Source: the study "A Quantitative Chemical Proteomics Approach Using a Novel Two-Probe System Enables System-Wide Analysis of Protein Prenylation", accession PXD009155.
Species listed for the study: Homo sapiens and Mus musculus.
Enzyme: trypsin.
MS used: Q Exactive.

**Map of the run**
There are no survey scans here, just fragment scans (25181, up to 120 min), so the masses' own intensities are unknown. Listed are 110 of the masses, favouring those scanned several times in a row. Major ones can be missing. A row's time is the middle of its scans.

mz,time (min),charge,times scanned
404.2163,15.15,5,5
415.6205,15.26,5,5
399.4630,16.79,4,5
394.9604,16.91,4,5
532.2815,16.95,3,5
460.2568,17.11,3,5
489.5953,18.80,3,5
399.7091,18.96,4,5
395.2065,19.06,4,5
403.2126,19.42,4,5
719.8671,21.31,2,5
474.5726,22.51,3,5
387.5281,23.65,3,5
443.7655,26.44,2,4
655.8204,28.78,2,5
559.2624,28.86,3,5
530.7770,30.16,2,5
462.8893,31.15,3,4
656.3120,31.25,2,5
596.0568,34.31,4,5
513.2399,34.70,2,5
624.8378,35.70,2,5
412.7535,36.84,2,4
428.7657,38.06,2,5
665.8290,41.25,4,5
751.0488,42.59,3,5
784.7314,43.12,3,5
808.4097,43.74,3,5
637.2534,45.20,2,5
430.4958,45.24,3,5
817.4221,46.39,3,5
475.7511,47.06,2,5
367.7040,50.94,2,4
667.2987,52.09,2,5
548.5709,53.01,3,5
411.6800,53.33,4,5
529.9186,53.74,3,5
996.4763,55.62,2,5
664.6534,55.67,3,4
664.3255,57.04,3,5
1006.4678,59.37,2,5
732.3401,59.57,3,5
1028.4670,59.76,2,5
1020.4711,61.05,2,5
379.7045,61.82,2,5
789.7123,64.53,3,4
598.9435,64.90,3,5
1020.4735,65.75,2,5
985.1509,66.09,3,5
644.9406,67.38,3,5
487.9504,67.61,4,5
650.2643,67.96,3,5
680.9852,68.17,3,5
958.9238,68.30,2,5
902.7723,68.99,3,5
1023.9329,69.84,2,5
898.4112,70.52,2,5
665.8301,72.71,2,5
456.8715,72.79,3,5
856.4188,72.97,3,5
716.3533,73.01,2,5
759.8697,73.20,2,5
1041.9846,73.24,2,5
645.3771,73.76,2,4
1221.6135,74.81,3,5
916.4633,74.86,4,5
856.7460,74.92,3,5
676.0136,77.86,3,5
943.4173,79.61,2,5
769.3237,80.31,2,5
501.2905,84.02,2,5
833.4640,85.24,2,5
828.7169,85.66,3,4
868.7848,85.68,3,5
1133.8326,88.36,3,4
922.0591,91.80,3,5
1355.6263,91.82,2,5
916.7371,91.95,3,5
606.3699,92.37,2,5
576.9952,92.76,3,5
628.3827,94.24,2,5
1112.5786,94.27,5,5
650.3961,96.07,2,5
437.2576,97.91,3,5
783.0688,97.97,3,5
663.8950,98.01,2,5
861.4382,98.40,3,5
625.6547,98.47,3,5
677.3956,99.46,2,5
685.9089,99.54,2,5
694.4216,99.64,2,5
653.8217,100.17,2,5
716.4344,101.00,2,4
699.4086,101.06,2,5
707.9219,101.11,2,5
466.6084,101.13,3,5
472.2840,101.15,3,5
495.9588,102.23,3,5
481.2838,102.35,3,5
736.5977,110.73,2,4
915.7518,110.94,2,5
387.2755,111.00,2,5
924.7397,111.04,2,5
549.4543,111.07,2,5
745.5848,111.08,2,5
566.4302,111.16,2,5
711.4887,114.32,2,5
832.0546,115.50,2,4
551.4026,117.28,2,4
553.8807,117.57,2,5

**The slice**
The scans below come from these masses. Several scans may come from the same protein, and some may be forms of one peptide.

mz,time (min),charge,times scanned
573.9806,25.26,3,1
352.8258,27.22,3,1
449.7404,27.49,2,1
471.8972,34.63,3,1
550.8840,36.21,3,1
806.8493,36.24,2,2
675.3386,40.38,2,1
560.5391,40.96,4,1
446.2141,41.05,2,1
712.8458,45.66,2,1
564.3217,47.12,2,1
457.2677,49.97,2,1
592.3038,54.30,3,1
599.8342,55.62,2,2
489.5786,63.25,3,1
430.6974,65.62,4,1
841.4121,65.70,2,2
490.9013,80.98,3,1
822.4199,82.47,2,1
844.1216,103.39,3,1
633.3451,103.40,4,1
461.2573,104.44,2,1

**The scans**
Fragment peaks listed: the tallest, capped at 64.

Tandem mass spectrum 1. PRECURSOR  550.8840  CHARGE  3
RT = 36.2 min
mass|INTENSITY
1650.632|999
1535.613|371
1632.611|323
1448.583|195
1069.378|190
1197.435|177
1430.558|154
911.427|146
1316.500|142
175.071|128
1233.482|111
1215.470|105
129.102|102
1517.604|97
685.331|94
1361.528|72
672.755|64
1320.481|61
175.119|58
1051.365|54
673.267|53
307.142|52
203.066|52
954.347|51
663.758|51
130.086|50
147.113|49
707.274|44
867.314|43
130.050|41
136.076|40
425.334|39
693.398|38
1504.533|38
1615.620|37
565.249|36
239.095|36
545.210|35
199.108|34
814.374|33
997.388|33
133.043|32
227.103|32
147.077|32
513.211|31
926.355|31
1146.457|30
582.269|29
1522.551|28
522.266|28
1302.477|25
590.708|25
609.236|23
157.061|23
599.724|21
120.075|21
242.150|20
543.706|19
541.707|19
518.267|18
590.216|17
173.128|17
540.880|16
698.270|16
Annotated peaks:
147.11,y1
307.14,y2
582.27,y4
1146.46,y9
1233.48,y10
1448.58,y12
1535.61,y13
203.07,b2
1069.38,b10
1197.44,b11
1504.53,b13
129.10,y1-H2O
130.09,y1-NH3
565.25,y4-NH3
1215.47,y10-H2O
1430.56,y12-H2O
1517.60,y13-H2O
1051.37,b10-H2O
175.07,a2
545.21,parent-NH3(3+)
1650.63,parent
133.04,imm C(cam)
Sequence: DSSQSPSQVDQFC(cam)K plus a calcium ion in place of two protons (+37.947 Da), site not determined [0.90]

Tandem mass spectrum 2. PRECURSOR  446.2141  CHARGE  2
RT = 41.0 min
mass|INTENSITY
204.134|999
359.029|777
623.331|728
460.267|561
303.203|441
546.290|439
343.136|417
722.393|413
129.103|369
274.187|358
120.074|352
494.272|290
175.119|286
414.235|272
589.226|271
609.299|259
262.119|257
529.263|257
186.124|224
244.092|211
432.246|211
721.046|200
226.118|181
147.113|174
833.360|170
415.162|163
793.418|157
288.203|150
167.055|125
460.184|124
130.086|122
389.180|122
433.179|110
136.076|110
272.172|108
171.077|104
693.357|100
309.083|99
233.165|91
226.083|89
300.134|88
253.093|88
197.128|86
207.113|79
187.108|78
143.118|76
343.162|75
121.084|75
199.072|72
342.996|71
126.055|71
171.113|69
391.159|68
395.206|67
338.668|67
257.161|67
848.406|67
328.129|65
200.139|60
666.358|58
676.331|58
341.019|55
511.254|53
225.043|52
Annotated peaks:
147.11,y1
204.13,y2
303.20,y3
432.25,y4
546.29,y5
693.36,y6
199.07,b2
460.18,b4
589.23,b5
129.10,y1-H2O
130.09,y1-NH3
186.12,y2-H2O
187.11,y2-NH3
414.24,y4-H2O
529.26,y5-NH3
676.33,y6-NH3
338.67,y6-NH3(2+)
328.13,b3-H2O
171.08,a2
343.16,int. NEV
391.16,int. FNE
Sequence: (pyro)-QSFNEVGK [0.99]

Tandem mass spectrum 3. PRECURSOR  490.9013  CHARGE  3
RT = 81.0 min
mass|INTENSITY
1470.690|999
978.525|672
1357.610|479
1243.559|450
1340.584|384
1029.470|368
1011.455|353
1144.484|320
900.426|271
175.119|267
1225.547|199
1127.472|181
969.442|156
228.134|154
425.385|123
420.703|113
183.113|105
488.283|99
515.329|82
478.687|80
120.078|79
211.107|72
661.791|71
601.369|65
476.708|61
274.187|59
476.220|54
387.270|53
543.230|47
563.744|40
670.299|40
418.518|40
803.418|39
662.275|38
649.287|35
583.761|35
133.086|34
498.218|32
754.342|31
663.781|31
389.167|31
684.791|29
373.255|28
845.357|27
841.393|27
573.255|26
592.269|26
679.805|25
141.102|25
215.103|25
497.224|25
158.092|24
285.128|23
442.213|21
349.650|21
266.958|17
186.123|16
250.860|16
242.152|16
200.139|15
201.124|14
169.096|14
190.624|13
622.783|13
Annotated peaks:
175.12,y1
274.19,y2
387.27,y3
515.33,y4
900.43,y7
1029.47,y8
1144.48,y9
1243.56,y10
1357.61,y11
228.13,b2
158.09,y1-NH3
1011.46,y8-H2O
1127.47,y9-NH3
563.74,y9-H2O(2+)
1225.55,y10-H2O
1340.58,y11-NH3
670.30,y11-H2O(2+)
211.11,b2-NH3
200.14,a2
1470.69,parent
215.10,int. VD
242.15,int. QL
120.08,imm F
Sequence: LNVDEAFEQLVR, carrying a calcium ion in place of two protons (+37.947 Da) at an undetermined site [0.90]

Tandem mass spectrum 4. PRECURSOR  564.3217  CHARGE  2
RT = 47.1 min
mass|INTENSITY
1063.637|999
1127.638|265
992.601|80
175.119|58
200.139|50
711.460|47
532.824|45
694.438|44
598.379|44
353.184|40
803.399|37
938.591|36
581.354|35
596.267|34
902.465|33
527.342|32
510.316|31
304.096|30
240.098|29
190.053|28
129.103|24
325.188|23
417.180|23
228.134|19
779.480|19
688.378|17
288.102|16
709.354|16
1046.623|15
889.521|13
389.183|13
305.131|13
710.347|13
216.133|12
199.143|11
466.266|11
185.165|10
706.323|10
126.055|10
Annotated peaks:
175.12,y1
527.34,y4
598.38,y5
711.46,y6
938.59,y8
190.05,b1
304.10,b2
417.18,b3
510.32,y4-NH3
581.35,y5-NH3
694.44,y6-NH3
240.10,b2-CH4SO
353.18,b3-CH4SO
466.27,b4-CH4SO
889.52,b8-CH4SO
389.18,a3
1127.64,parent
Sequence: (ac)-M(ox)NILAPVRR [0.99]

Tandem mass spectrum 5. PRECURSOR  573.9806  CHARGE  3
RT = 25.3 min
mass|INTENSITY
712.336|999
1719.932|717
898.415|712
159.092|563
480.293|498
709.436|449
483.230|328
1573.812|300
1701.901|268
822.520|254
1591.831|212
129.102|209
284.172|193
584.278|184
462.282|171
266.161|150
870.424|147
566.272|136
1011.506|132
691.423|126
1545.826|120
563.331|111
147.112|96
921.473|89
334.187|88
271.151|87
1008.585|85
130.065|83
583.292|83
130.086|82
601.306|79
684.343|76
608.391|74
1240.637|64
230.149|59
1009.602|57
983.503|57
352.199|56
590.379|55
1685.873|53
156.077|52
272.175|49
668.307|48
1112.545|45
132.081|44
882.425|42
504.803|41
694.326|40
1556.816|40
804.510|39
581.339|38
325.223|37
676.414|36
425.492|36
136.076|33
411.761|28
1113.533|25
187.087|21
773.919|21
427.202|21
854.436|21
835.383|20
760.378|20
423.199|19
Annotated peaks:
147.11,y1
284.17,y2
480.29,y4
608.39,y5
709.44,y6
822.52,y7
411.76,y7(2+)
504.80,y8(2+)
271.15,b2
483.23,b4
584.28,b5
712.34,b6
898.42,b7
1011.51,b8
1112.55,b9
1240.64,b10
1573.81,b13
129.10,y1-H2O
130.09,y1-NH3
266.16,y2-H2O
462.28,y4-H2O
691.42,y6-H2O
804.51,y7-H2O
1545.83,y13-H2O
566.27,b5-H2O
694.33,b6-H2O
684.34,a6
870.42,a7
983.50,a8
1719.93,parent
230.15,int. TK
325.22,int. KPV
334.19,int. PVH
159.09,imm W
Sequence: RNPDTQWITKPVHK [0.99]

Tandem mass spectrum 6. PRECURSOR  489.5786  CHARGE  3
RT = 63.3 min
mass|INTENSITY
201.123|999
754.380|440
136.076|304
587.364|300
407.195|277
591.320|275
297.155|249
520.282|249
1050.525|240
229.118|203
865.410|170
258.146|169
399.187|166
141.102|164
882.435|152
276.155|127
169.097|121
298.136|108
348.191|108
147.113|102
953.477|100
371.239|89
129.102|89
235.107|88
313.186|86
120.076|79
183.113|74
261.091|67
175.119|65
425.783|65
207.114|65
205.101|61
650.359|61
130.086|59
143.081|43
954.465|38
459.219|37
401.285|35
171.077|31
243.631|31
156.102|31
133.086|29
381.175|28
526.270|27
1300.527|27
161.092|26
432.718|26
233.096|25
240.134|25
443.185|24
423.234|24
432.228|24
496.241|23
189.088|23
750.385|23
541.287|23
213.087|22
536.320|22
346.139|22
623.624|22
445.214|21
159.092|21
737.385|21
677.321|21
Annotated peaks:
147.11,y1
276.16,y2
407.20,y3
520.28,y4
591.32,y5
754.38,y6
882.44,y7
953.48,y8
1050.53,y9
229.12,b2
129.10,y1-H2O
130.09,y1-NH3
258.15,y2-H2O
865.41,y7-NH3
432.72,y7-H2O(2+)
298.14,b3-H2O
399.19,b4-H2O
496.24,b5-H2O
201.12,a2
141.10,int. PA-CO
161.09,int. ST-CO
169.10,int. PA
171.08,int. ST-H2O
189.09,int. ST
207.11,int. YA-CO
233.10,int. ME-CO
235.11,int. YA
261.09,int. ME
297.16,int. PAQ
348.19,int. YAL
445.21,int. ALME
136.08,imm Y
Sequence: DLSTPAQYALMEK [0.99]

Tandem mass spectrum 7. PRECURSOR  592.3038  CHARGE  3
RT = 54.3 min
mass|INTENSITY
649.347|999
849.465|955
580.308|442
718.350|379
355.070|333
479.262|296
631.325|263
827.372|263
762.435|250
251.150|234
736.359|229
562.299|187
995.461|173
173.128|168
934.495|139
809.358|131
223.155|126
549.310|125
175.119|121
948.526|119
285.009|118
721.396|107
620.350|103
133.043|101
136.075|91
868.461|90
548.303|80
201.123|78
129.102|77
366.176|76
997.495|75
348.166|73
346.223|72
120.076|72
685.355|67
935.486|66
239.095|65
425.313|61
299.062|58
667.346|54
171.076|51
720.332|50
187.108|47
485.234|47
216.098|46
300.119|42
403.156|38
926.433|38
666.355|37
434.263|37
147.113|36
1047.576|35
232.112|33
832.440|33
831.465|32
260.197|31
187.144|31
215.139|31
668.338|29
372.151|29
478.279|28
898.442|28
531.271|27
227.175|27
Annotated peaks:
147.11,y1
260.20,y2
434.26,y4
548.30,y5
649.35,y6
762.44,y7
849.47,y8
948.53,y9
251.15,b2
366.18,b3
479.26,b4
580.31,b5
667.35,b6
827.37,b7
926.43,b8
129.10,y1-H2O
531.27,y5-NH3
831.47,y8-H2O
832.44,y8-NH3
348.17,b3-H2O
562.30,b5-H2O
809.36,b7-H2O
995.46,b9-H2O
223.16,a2
898.44,a8
173.13,int. SI-CO
187.11,int. VS
187.14,int. LT-CO
201.12,int. SI
215.14,int. LT
216.10,int. TN
133.04,imm C(cam)
Sequence: HLDLTSC(cam)VSITNSSLK [0.99]

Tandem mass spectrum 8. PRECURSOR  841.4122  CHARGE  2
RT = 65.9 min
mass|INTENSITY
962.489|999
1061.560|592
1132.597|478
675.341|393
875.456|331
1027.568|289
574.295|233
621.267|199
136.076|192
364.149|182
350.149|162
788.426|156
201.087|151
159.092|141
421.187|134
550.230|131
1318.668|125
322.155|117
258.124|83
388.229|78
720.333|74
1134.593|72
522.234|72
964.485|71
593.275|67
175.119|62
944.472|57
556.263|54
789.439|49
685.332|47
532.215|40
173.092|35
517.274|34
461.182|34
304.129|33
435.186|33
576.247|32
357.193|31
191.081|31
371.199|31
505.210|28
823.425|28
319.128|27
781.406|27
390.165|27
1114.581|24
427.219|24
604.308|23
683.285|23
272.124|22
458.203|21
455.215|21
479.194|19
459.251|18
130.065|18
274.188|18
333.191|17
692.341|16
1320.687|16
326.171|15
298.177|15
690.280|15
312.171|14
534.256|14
Annotated peaks:
175.12,y1
274.19,y2
388.23,y3
517.27,y4
574.30,y5
675.34,y6
788.43,y7
875.46,y8
962.49,y9
1061.56,y10
1132.60,y11
1318.67,y12
201.09,b2
364.15,b3
550.23,b4
621.27,b5
720.33,b6
371.20,y3-NH3
944.47,y9-H2O
1114.58,y11-H2O
532.22,b4-H2O
173.09,a2
522.23,a4
593.28,a5
692.34,a6
258.12,int. WA
322.16,int. YW-CO
350.15,int. YW
357.19,int. WAV
421.19,int. YWA
461.18,int. EYW-H2O
479.19,int. EYW
136.08,imm Y
159.09,imm W
Sequence: AEYWAVSSLTGENVR [0.99]

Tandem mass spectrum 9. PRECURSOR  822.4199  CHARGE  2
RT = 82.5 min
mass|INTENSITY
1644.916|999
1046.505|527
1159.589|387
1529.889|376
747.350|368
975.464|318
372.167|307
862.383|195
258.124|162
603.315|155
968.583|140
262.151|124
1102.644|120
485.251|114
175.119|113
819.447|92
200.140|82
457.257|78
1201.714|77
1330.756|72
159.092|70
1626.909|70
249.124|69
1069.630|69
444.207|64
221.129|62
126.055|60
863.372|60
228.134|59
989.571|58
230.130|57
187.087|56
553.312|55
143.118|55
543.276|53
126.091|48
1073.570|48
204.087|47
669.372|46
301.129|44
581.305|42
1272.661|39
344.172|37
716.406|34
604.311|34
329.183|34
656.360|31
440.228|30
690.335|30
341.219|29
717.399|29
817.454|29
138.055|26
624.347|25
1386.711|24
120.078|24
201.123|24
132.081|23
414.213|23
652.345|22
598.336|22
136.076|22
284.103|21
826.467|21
Annotated peaks:
175.12,y1
690.34,y5
747.35,y6
862.38,y7
975.46,y8
1046.51,y9
1159.59,y10
1272.66,y11
1386.71,y12
258.12,b2
372.17,b3
485.25,b4
598.34,b5
669.37,b6
581.31,b5-NH3
652.35,b6-NH3
230.13,a2
344.17,a3
457.26,a4
200.14,int. NI-CO
228.13,int. NI
301.13,int. WN
341.22,int. NIL
414.21,int. WNI
159.09,imm W
Sequence: AWNILALDGSNWQR [0.99]

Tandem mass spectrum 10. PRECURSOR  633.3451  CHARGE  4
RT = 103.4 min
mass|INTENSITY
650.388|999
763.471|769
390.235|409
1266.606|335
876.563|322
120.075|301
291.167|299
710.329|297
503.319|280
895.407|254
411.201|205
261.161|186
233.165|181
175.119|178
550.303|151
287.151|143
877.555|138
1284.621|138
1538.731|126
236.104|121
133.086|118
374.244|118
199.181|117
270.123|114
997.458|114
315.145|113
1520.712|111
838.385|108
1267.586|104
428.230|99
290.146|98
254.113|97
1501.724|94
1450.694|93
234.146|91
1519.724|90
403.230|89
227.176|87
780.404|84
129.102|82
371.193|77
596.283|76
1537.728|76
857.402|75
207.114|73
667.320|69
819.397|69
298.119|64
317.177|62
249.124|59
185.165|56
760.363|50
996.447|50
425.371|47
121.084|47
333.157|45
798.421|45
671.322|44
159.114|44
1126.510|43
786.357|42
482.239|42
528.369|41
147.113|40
Annotated peaks:
147.11,y1
234.15,y2
291.17,y3
390.24,y4
503.32,y5
650.39,y6
763.47,y7
876.56,y8
315.15,b2
428.23,b3
798.42,b7
1284.62,b11
129.10,y1-H2O
298.12,b2-NH3
411.20,b3-NH3
482.24,b4-NH3
596.28,b5-H2O
667.32,b6-H2O
780.40,b7-H2O
1266.61,b11-H2O
1267.59,b11-NH3
1450.69,b13-H2O
1537.73,b14-H2O
819.40,b15-NH3(2+)
287.15,a2
199.18,int. LL-CO
227.18,int. LL
233.17,int. LF-CO
261.16,int. LF
371.19,int. LADA
374.24,int. LLF
1538.73,b14-H2O 13C
Sequence: QWLADALKENDPSSVLLFLVGSK [0.99]
Probably mixed in: FSESTTVFTGQC(cam)FIDR, charge 3, m/z 632.29; its peaks: y1 175.12, y2 290.15, y3 403.23, y5 710.33, y6 838.39, y7 895.41

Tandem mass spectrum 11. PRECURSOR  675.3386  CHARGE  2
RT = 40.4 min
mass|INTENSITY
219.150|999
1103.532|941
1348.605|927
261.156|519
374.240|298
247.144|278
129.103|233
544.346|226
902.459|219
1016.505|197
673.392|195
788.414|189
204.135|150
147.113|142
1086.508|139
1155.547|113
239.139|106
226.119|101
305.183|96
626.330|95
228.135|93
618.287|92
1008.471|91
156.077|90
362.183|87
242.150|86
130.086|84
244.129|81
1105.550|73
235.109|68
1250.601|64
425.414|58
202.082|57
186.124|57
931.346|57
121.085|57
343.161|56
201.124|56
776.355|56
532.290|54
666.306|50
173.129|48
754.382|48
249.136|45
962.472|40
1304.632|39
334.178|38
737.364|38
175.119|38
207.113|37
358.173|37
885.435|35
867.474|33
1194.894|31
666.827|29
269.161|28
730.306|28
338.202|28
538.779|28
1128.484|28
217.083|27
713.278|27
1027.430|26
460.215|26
Annotated peaks:
147.11,y1
261.16,y2
374.24,y3
544.35,y5
673.39,y6
788.41,y7
902.46,y8
1016.51,y9
1103.53,y10
1250.60,y11
247.14,b2
334.18,b3
129.10,y1-H2O
130.09,y1-NH3
244.13,y2-NH3
885.44,y8-NH3
1086.51,y10-NH3
219.15,a2
666.83,parent-NH3(2+)
202.08,int. SN
207.11,int. FS-CO
228.14,int. IN
235.11,int. FS
Sequence: VFSNNDEGLINK [0.99]

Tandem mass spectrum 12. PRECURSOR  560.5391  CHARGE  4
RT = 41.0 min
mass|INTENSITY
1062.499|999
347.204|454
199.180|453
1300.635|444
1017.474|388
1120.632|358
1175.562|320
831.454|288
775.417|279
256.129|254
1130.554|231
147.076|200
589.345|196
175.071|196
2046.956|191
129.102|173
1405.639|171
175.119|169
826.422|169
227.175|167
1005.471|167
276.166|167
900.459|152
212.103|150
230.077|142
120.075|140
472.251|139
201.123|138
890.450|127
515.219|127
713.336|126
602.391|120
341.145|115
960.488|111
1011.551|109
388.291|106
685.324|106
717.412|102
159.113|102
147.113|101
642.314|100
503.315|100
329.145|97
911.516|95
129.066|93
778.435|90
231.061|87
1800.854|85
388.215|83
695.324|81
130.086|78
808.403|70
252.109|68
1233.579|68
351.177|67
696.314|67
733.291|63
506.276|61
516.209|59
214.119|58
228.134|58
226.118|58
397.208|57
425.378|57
Annotated peaks:
147.11,y1
388.29,y3
503.32,y4
602.39,y5
717.41,y6
831.45,y7
960.49,y8
1300.64,y11
227.18,b2
129.10,y1-H2O
130.09,y1-NH3
642.31,y11-NH3(2+)
199.18,a2
329.15,int. NDV
341.15,int. PNE
351.18,int. VNH
Sequence: ILVNHQSFPNEENDVDKIK [0.99]

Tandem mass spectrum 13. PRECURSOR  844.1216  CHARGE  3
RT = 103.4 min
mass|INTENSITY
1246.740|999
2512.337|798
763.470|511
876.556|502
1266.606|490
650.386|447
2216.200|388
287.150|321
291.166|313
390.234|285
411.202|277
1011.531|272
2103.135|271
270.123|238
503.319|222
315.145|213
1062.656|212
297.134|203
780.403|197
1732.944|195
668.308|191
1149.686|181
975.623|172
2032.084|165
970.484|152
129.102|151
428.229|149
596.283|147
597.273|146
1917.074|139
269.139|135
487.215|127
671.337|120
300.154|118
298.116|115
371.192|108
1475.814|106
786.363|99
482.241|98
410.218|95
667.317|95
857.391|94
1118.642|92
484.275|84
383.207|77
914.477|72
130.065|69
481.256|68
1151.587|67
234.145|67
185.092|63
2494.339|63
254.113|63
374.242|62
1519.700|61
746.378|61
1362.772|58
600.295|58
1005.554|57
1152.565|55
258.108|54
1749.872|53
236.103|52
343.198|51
Same neutral mass as scan 10, in a different charge state and at about the same time. Recurring here: scan 10's b3, y2, y3, y4, y5, y6, y7 and y8.
Annotated peaks:
234.15,y2
291.17,y3
390.23,y4
503.32,y5
650.39,y6
763.47,y7
876.56,y8
975.62,y9
1062.66,y10
1149.69,y11
1246.74,y12
1475.81,y14
1732.94,y16
1917.07,y18
2032.08,y19
2103.14,y20
2216.20,y21
315.15,b2
428.23,b3
129.10,y1-H2O
297.13,b2-H2O
298.12,b2-NH3
410.22,b3-H2O
411.20,b3-NH3
481.26,b4-H2O
482.24,b4-NH3
596.28,b5-H2O
667.32,b6-H2O
668.31,b6-NH3
780.40,b7-H2O
1151.59,b10-H2O
1152.57,b10-NH3
1266.61,b11-H2O
1749.87,b16-H2O
287.15,a2
185.09,int. PS
258.11,int. ADA
300.15,int. LAD
371.19,int. LADA
374.24,int. LLF
484.28,int. PSSVL
487.22,int. KEND
Sequence: QWLADALKENDPSSVLLFLVGSK [0.99]

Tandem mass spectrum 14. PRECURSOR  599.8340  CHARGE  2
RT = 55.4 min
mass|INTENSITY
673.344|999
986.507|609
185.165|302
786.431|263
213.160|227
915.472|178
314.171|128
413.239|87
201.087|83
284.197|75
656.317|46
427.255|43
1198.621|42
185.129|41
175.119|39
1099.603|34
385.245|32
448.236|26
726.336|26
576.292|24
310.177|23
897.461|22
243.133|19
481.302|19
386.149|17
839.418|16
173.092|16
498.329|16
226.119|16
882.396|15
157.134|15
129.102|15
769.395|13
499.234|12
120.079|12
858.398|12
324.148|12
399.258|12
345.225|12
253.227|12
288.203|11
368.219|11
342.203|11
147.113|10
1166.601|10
Annotated peaks:
175.12,y1
288.20,y2
448.24,y3
576.29,y4
673.34,y5
786.43,y6
915.47,y7
986.51,y8
1099.60,y9
213.16,b2
284.20,b3
413.24,b4
656.32,y5-NH3
769.40,y6-NH3
897.46,y7-H2O
185.17,a2
385.25,a4
157.13,int. LA-CO
173.09,int. AE-CO
185.13,int. LA
201.09,int. AE
226.12,int. PQ
243.13,int. EL
314.17,int. LAE
386.15,int. PQC(cam)
427.26,int. LAEL
499.23,int. LPQC(cam)
Sequence: VLAELPQC(cam)LR [0.99]

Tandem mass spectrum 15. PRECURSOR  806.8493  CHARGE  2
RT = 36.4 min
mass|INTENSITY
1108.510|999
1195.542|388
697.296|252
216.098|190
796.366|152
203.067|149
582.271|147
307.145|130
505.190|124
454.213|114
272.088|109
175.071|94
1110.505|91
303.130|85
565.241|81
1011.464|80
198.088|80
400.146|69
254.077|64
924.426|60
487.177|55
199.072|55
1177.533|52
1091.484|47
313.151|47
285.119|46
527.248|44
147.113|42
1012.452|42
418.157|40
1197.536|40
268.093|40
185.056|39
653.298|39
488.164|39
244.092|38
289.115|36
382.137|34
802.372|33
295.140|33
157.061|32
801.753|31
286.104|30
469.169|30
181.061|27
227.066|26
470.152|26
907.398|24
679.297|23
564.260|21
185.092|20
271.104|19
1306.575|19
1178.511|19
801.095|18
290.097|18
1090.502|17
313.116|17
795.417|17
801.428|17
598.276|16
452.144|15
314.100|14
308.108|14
Relative to scan 1, the neutral mass is about 37.95 Da lighter. Recurring here: that scan's b2, y1, y2 and y4. Moved by the same mass: scan 1's y9 to 1108.51, y10 to 1195.54.
Annotated peaks:
147.11,y1
307.15,y2
454.21,y3
582.27,y4
697.30,y5
796.37,y6
924.43,y7
1011.46,y8
1108.51,y9
1195.54,y10
598.28,y10(2+)
203.07,b2
290.10,b3
418.16,b4
505.19,b5
564.26,y4-H2O
565.24,y4-NH3
907.40,y7-NH3
1090.50,y9-H2O
1091.48,y9-NH3
1177.53,y10-H2O
1178.51,y10-NH3
653.30,y11-H2O(2+)
185.06,b2-H2O
272.09,b3-H2O
400.15,b4-H2O
487.18,b5-H2O
488.16,b5-NH3
175.07,a2
185.09,int. SP
198.09,int. SQ-H2O
216.10,int. SQ
244.09,int. DQ
285.12,int. SSQ-H2O
295.14,int. QSP-H2O
303.13,int. SSQ
308.11,int. FC(cam)
313.15,int. QSP
527.25,int. PSQVD
Sequence: DSSQSPSQVDQFC(cam)K [0.99]

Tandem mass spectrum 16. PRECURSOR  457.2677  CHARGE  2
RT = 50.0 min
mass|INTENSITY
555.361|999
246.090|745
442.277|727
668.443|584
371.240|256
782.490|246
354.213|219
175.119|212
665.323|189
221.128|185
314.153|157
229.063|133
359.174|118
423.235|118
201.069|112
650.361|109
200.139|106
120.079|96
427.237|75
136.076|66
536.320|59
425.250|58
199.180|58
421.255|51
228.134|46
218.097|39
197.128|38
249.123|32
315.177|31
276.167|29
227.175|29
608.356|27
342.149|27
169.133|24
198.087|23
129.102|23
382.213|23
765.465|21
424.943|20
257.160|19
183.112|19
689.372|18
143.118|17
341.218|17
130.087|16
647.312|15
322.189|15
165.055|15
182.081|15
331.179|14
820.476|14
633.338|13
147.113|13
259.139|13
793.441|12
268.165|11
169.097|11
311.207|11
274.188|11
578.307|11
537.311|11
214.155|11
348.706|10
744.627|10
Annotated peaks:
175.12,y1
274.19,y2
371.24,y3
442.28,y4
555.36,y5
668.44,y6
782.49,y7
246.09,b2
359.17,b3
257.16,y2-NH3
354.21,y3-NH3
425.25,y4-NH3
765.47,y7-NH3
229.06,b2-NH3
342.15,b3-NH3
218.10,a2
331.18,a3
169.10,int. AP
169.13,int. PV-CO
197.13,int. PV
199.18,int. IL-CO
200.14,int. NI-CO
227.18,int. IL
228.13,int. NI
268.17,int. APV
341.22,int. NIL
Sequence: MNILAPVR [0.99]

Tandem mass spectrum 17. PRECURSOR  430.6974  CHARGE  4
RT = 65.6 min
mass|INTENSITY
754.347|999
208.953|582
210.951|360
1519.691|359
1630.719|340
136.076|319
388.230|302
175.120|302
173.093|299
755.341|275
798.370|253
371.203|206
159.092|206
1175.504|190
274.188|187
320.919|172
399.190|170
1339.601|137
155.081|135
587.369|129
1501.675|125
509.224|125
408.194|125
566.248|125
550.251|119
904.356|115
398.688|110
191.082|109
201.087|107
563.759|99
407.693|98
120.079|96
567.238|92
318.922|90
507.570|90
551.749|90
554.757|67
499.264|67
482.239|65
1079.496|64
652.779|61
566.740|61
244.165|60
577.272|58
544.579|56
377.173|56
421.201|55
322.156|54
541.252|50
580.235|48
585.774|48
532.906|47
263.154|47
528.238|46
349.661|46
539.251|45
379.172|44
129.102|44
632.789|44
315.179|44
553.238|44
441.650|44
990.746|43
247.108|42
Annotated peaks:
175.12,y1
274.19,y2
388.23,y3
550.25,y10(2+)
585.77,y11(2+)
1519.69,y13
201.09,b2
371.20,y3-NH3
541.25,y10-H2O(2+)
1339.60,y12-NH3
1501.68,y13-H2O
1630.72,y14-H2O
173.09,a2
136.08,imm Y
159.09,imm W
Sequence: AEYWAVSSLTGENVR plus a calcium ion in place of two protons (+37.947 Da), site not determined [0.40]

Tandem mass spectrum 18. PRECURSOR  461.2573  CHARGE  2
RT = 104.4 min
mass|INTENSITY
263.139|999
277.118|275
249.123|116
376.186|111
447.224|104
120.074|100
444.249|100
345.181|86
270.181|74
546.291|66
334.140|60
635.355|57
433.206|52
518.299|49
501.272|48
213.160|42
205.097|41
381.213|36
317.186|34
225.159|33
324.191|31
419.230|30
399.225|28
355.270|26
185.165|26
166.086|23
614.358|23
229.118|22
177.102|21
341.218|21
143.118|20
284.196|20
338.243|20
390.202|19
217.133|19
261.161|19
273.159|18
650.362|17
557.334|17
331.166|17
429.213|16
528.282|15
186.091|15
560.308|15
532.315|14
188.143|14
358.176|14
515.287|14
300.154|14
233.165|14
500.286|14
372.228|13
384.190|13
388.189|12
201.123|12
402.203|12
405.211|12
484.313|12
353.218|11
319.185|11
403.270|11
Annotated peaks:
166.09,y1
263.14,y2
277.12,b2
376.19,b3
546.29,b5
358.18,b3-H2O
528.28,b5-H2O
249.12,a2
518.30,a5
185.17,int. VL-CO
201.12,int. EV-CO
213.16,int. VL
229.12,int. EV
270.18,int. VLG
284.20,int. LGI
399.23,int. EVLG
Sequence: FEVLGIPF [0.95]

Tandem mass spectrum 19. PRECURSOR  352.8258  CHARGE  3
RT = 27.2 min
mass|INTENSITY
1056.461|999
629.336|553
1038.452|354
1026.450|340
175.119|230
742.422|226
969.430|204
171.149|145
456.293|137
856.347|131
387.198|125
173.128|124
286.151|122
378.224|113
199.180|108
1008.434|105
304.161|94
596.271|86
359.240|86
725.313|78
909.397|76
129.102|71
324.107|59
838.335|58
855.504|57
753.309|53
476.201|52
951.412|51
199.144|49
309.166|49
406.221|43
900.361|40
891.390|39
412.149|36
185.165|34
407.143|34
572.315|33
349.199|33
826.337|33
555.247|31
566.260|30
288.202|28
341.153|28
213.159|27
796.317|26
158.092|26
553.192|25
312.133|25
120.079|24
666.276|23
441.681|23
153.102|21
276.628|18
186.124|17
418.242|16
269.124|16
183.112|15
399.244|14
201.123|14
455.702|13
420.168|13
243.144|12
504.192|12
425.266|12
Annotated peaks:
175.12,y1
304.16,y2
856.35,y7
969.43,y8
201.12,b2
753.31,b7
158.09,y1-NH3
286.15,y2-H2O
838.34,y7-H2O
420.17,y7-NH3(2+)
951.41,y8-H2O
183.11,b2-H2O
173.13,a2
725.31,a7
1056.46,parent
Sequence: SLQSVAEER + a calcium ion in place of two protons (+37.947 Da) (site open) [0.60]

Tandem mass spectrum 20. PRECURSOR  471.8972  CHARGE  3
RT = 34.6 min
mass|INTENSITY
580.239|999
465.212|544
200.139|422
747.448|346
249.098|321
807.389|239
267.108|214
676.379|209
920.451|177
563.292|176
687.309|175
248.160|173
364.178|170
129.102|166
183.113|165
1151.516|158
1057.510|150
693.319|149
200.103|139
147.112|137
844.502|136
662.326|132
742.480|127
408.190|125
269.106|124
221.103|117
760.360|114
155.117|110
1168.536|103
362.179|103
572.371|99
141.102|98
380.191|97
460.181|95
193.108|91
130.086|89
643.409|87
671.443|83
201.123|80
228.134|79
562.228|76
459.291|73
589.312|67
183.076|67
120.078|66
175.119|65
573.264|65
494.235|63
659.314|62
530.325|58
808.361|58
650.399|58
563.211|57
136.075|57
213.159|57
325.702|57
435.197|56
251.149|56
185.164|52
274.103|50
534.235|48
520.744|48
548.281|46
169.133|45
Annotated peaks:
147.11,y1
248.16,y2
408.19,y3
465.21,y4
580.24,y5
693.32,y6
920.45,y8
1057.51,y9
228.13,b2
494.24,b4
129.10,y1-H2O
130.09,y1-NH3
562.23,y5-H2O
563.21,y5-NH3
520.74,y9-NH3(2+)
1168.54,y10-H2O
589.31,b5-H2O
200.14,a2
362.18,int. IEH-H2O
380.19,int. IEH
Sequence: NIEHLNLN(deam)GC(cam)TK [0.99]

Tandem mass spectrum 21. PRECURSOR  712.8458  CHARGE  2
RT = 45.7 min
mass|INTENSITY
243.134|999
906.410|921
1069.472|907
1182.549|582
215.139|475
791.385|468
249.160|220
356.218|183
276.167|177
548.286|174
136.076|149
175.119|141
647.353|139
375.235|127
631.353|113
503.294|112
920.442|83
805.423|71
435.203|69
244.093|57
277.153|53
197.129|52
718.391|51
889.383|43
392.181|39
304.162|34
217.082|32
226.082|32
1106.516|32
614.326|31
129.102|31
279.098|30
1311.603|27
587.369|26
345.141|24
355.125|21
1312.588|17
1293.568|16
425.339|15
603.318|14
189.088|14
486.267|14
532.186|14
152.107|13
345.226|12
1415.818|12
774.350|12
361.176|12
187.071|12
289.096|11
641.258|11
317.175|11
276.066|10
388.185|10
Annotated peaks:
175.12,y1
276.17,y2
375.24,y3
503.29,y4
631.35,y5
791.39,y6
906.41,y7
1069.47,y8
1182.55,y9
1311.60,y10
243.13,b2
356.22,b3
486.27,y4-NH3
614.33,y5-NH3
774.35,y6-NH3
889.38,y7-NH3
215.14,a2
249.16,int. LY-CO
276.07,int. DC(cam)
277.15,int. LY
279.10,int. YD
289.10,int. C(cam)Q
392.18,int. LYD
532.19,int. DC(cam)QQ
136.08,imm Y
Sequence: LELYDC(cam)QQVTR [0.99]

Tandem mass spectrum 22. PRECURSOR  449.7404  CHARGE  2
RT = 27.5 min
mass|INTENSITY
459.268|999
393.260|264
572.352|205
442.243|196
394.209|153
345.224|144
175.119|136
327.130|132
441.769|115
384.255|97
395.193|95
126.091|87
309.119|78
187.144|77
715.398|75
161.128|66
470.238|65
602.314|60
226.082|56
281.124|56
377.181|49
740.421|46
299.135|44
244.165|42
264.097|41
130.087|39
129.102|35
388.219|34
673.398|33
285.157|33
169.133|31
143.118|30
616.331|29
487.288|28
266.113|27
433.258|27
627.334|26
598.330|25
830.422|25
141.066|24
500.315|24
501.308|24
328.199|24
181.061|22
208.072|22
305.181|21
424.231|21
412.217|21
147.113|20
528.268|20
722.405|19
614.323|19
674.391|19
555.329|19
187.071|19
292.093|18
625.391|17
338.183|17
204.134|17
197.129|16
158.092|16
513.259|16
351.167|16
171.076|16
Annotated peaks:
175.12,y1
459.27,y4
572.35,y5
327.13,b3
158.09,y1-NH3
442.24,y4-NH3
555.33,y5-NH3
309.12,b3-H2O
299.14,a3
285.16,int. NLG
Sequence: DPNLGLNR [0.75]

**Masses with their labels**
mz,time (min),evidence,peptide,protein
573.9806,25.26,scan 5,RNPDTQWITKPVHK,RPL15
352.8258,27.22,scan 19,"SLQSVAEER and a calcium ion in place of two protons (+37.947 Da), position not fixed by the fragments (uncertain)","RPL15, if the peptide is right"
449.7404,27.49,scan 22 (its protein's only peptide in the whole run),DPNLGLNR (uncertain),"BCORL1, if the peptide is right (rests on one peptide)"
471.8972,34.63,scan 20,NIEHLNLN(deam)GC(cam)TK,FBXL2
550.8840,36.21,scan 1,"DSSQSPSQVDQFC(cam)K plus a calcium ion in place of two protons (+37.947 Da), site not determined",RAB32
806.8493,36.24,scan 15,DSSQSPSQVDQFC(cam)K,RAB32
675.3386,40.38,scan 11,VFSNNDEGLINK,FBXL2
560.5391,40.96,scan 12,ILVNHQSFPNEENDVDKIK,RAB32
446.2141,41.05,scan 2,(pyro)-QSFNEVGK,RRAS
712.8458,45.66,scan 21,LELYDC(cam)QQVTR,FBXL2
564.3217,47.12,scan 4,(ac)-M(ox)NILAPVRR,RAB34
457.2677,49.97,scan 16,MNILAPVR,RAB34
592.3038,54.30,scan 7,HLDLTSC(cam)VSITNSSLK,FBXL2
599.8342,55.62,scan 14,VLAELPQC(cam)LR,RAB34
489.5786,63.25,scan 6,DLSTPAQYALMEK,RAB34
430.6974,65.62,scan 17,"AEYWAVSSLTGENVR plus a calcium ion in place of two protons (+37.947 Da), site not determined (only a guess)","RAB34, if the peptide is right"
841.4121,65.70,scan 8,AEYWAVSSLTGENVR,RAB34
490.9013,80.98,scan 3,"LNVDEAFEQLVR plus a calcium ion in place of two protons (+37.947 Da), site not determined",RRAS
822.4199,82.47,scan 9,AWNILALDGSNWQR,FBXL2
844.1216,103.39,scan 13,QWLADALKENDPSSVLLFLVGSK,RAB34
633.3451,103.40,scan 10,QWLADALKENDPSSVLLFLVGSK,RAB34
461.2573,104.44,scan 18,FEVLGIPF,RAB34

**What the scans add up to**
- Scans 1, 12 and 15: 2 peptides of Ras-related protein Rab-32 (RAB32, Q13637). These scans cover residues 150-163 and 192-210 of its 225 residues.
- Scans 2 and 3: 2 peptides of Ras-related protein R-Ras (RRAS, P10301). These scans cover residues 114-121 and 177-188 of its 218 residues.
- Scans 4, 6, 8, 10, 13, 14, 16 and 18: 7 peptides of Ras-related protein Rab-34 (RAB34, Q9BZG1). These scans cover residues 1-9, 12-21, 94-101, 145-167, 169-181 and 192-206 of its 259 residues. Scan 17 may belong here too.
- Scans 7, 9, 11, 20 and 21: 5 peptides of F-box/LRR-repeat protein 2 (FBXL2, Q9UKC9). These scans cover residues 2-13, 41-54, 105-116, 134-149 and 371-381 of its 423 residues.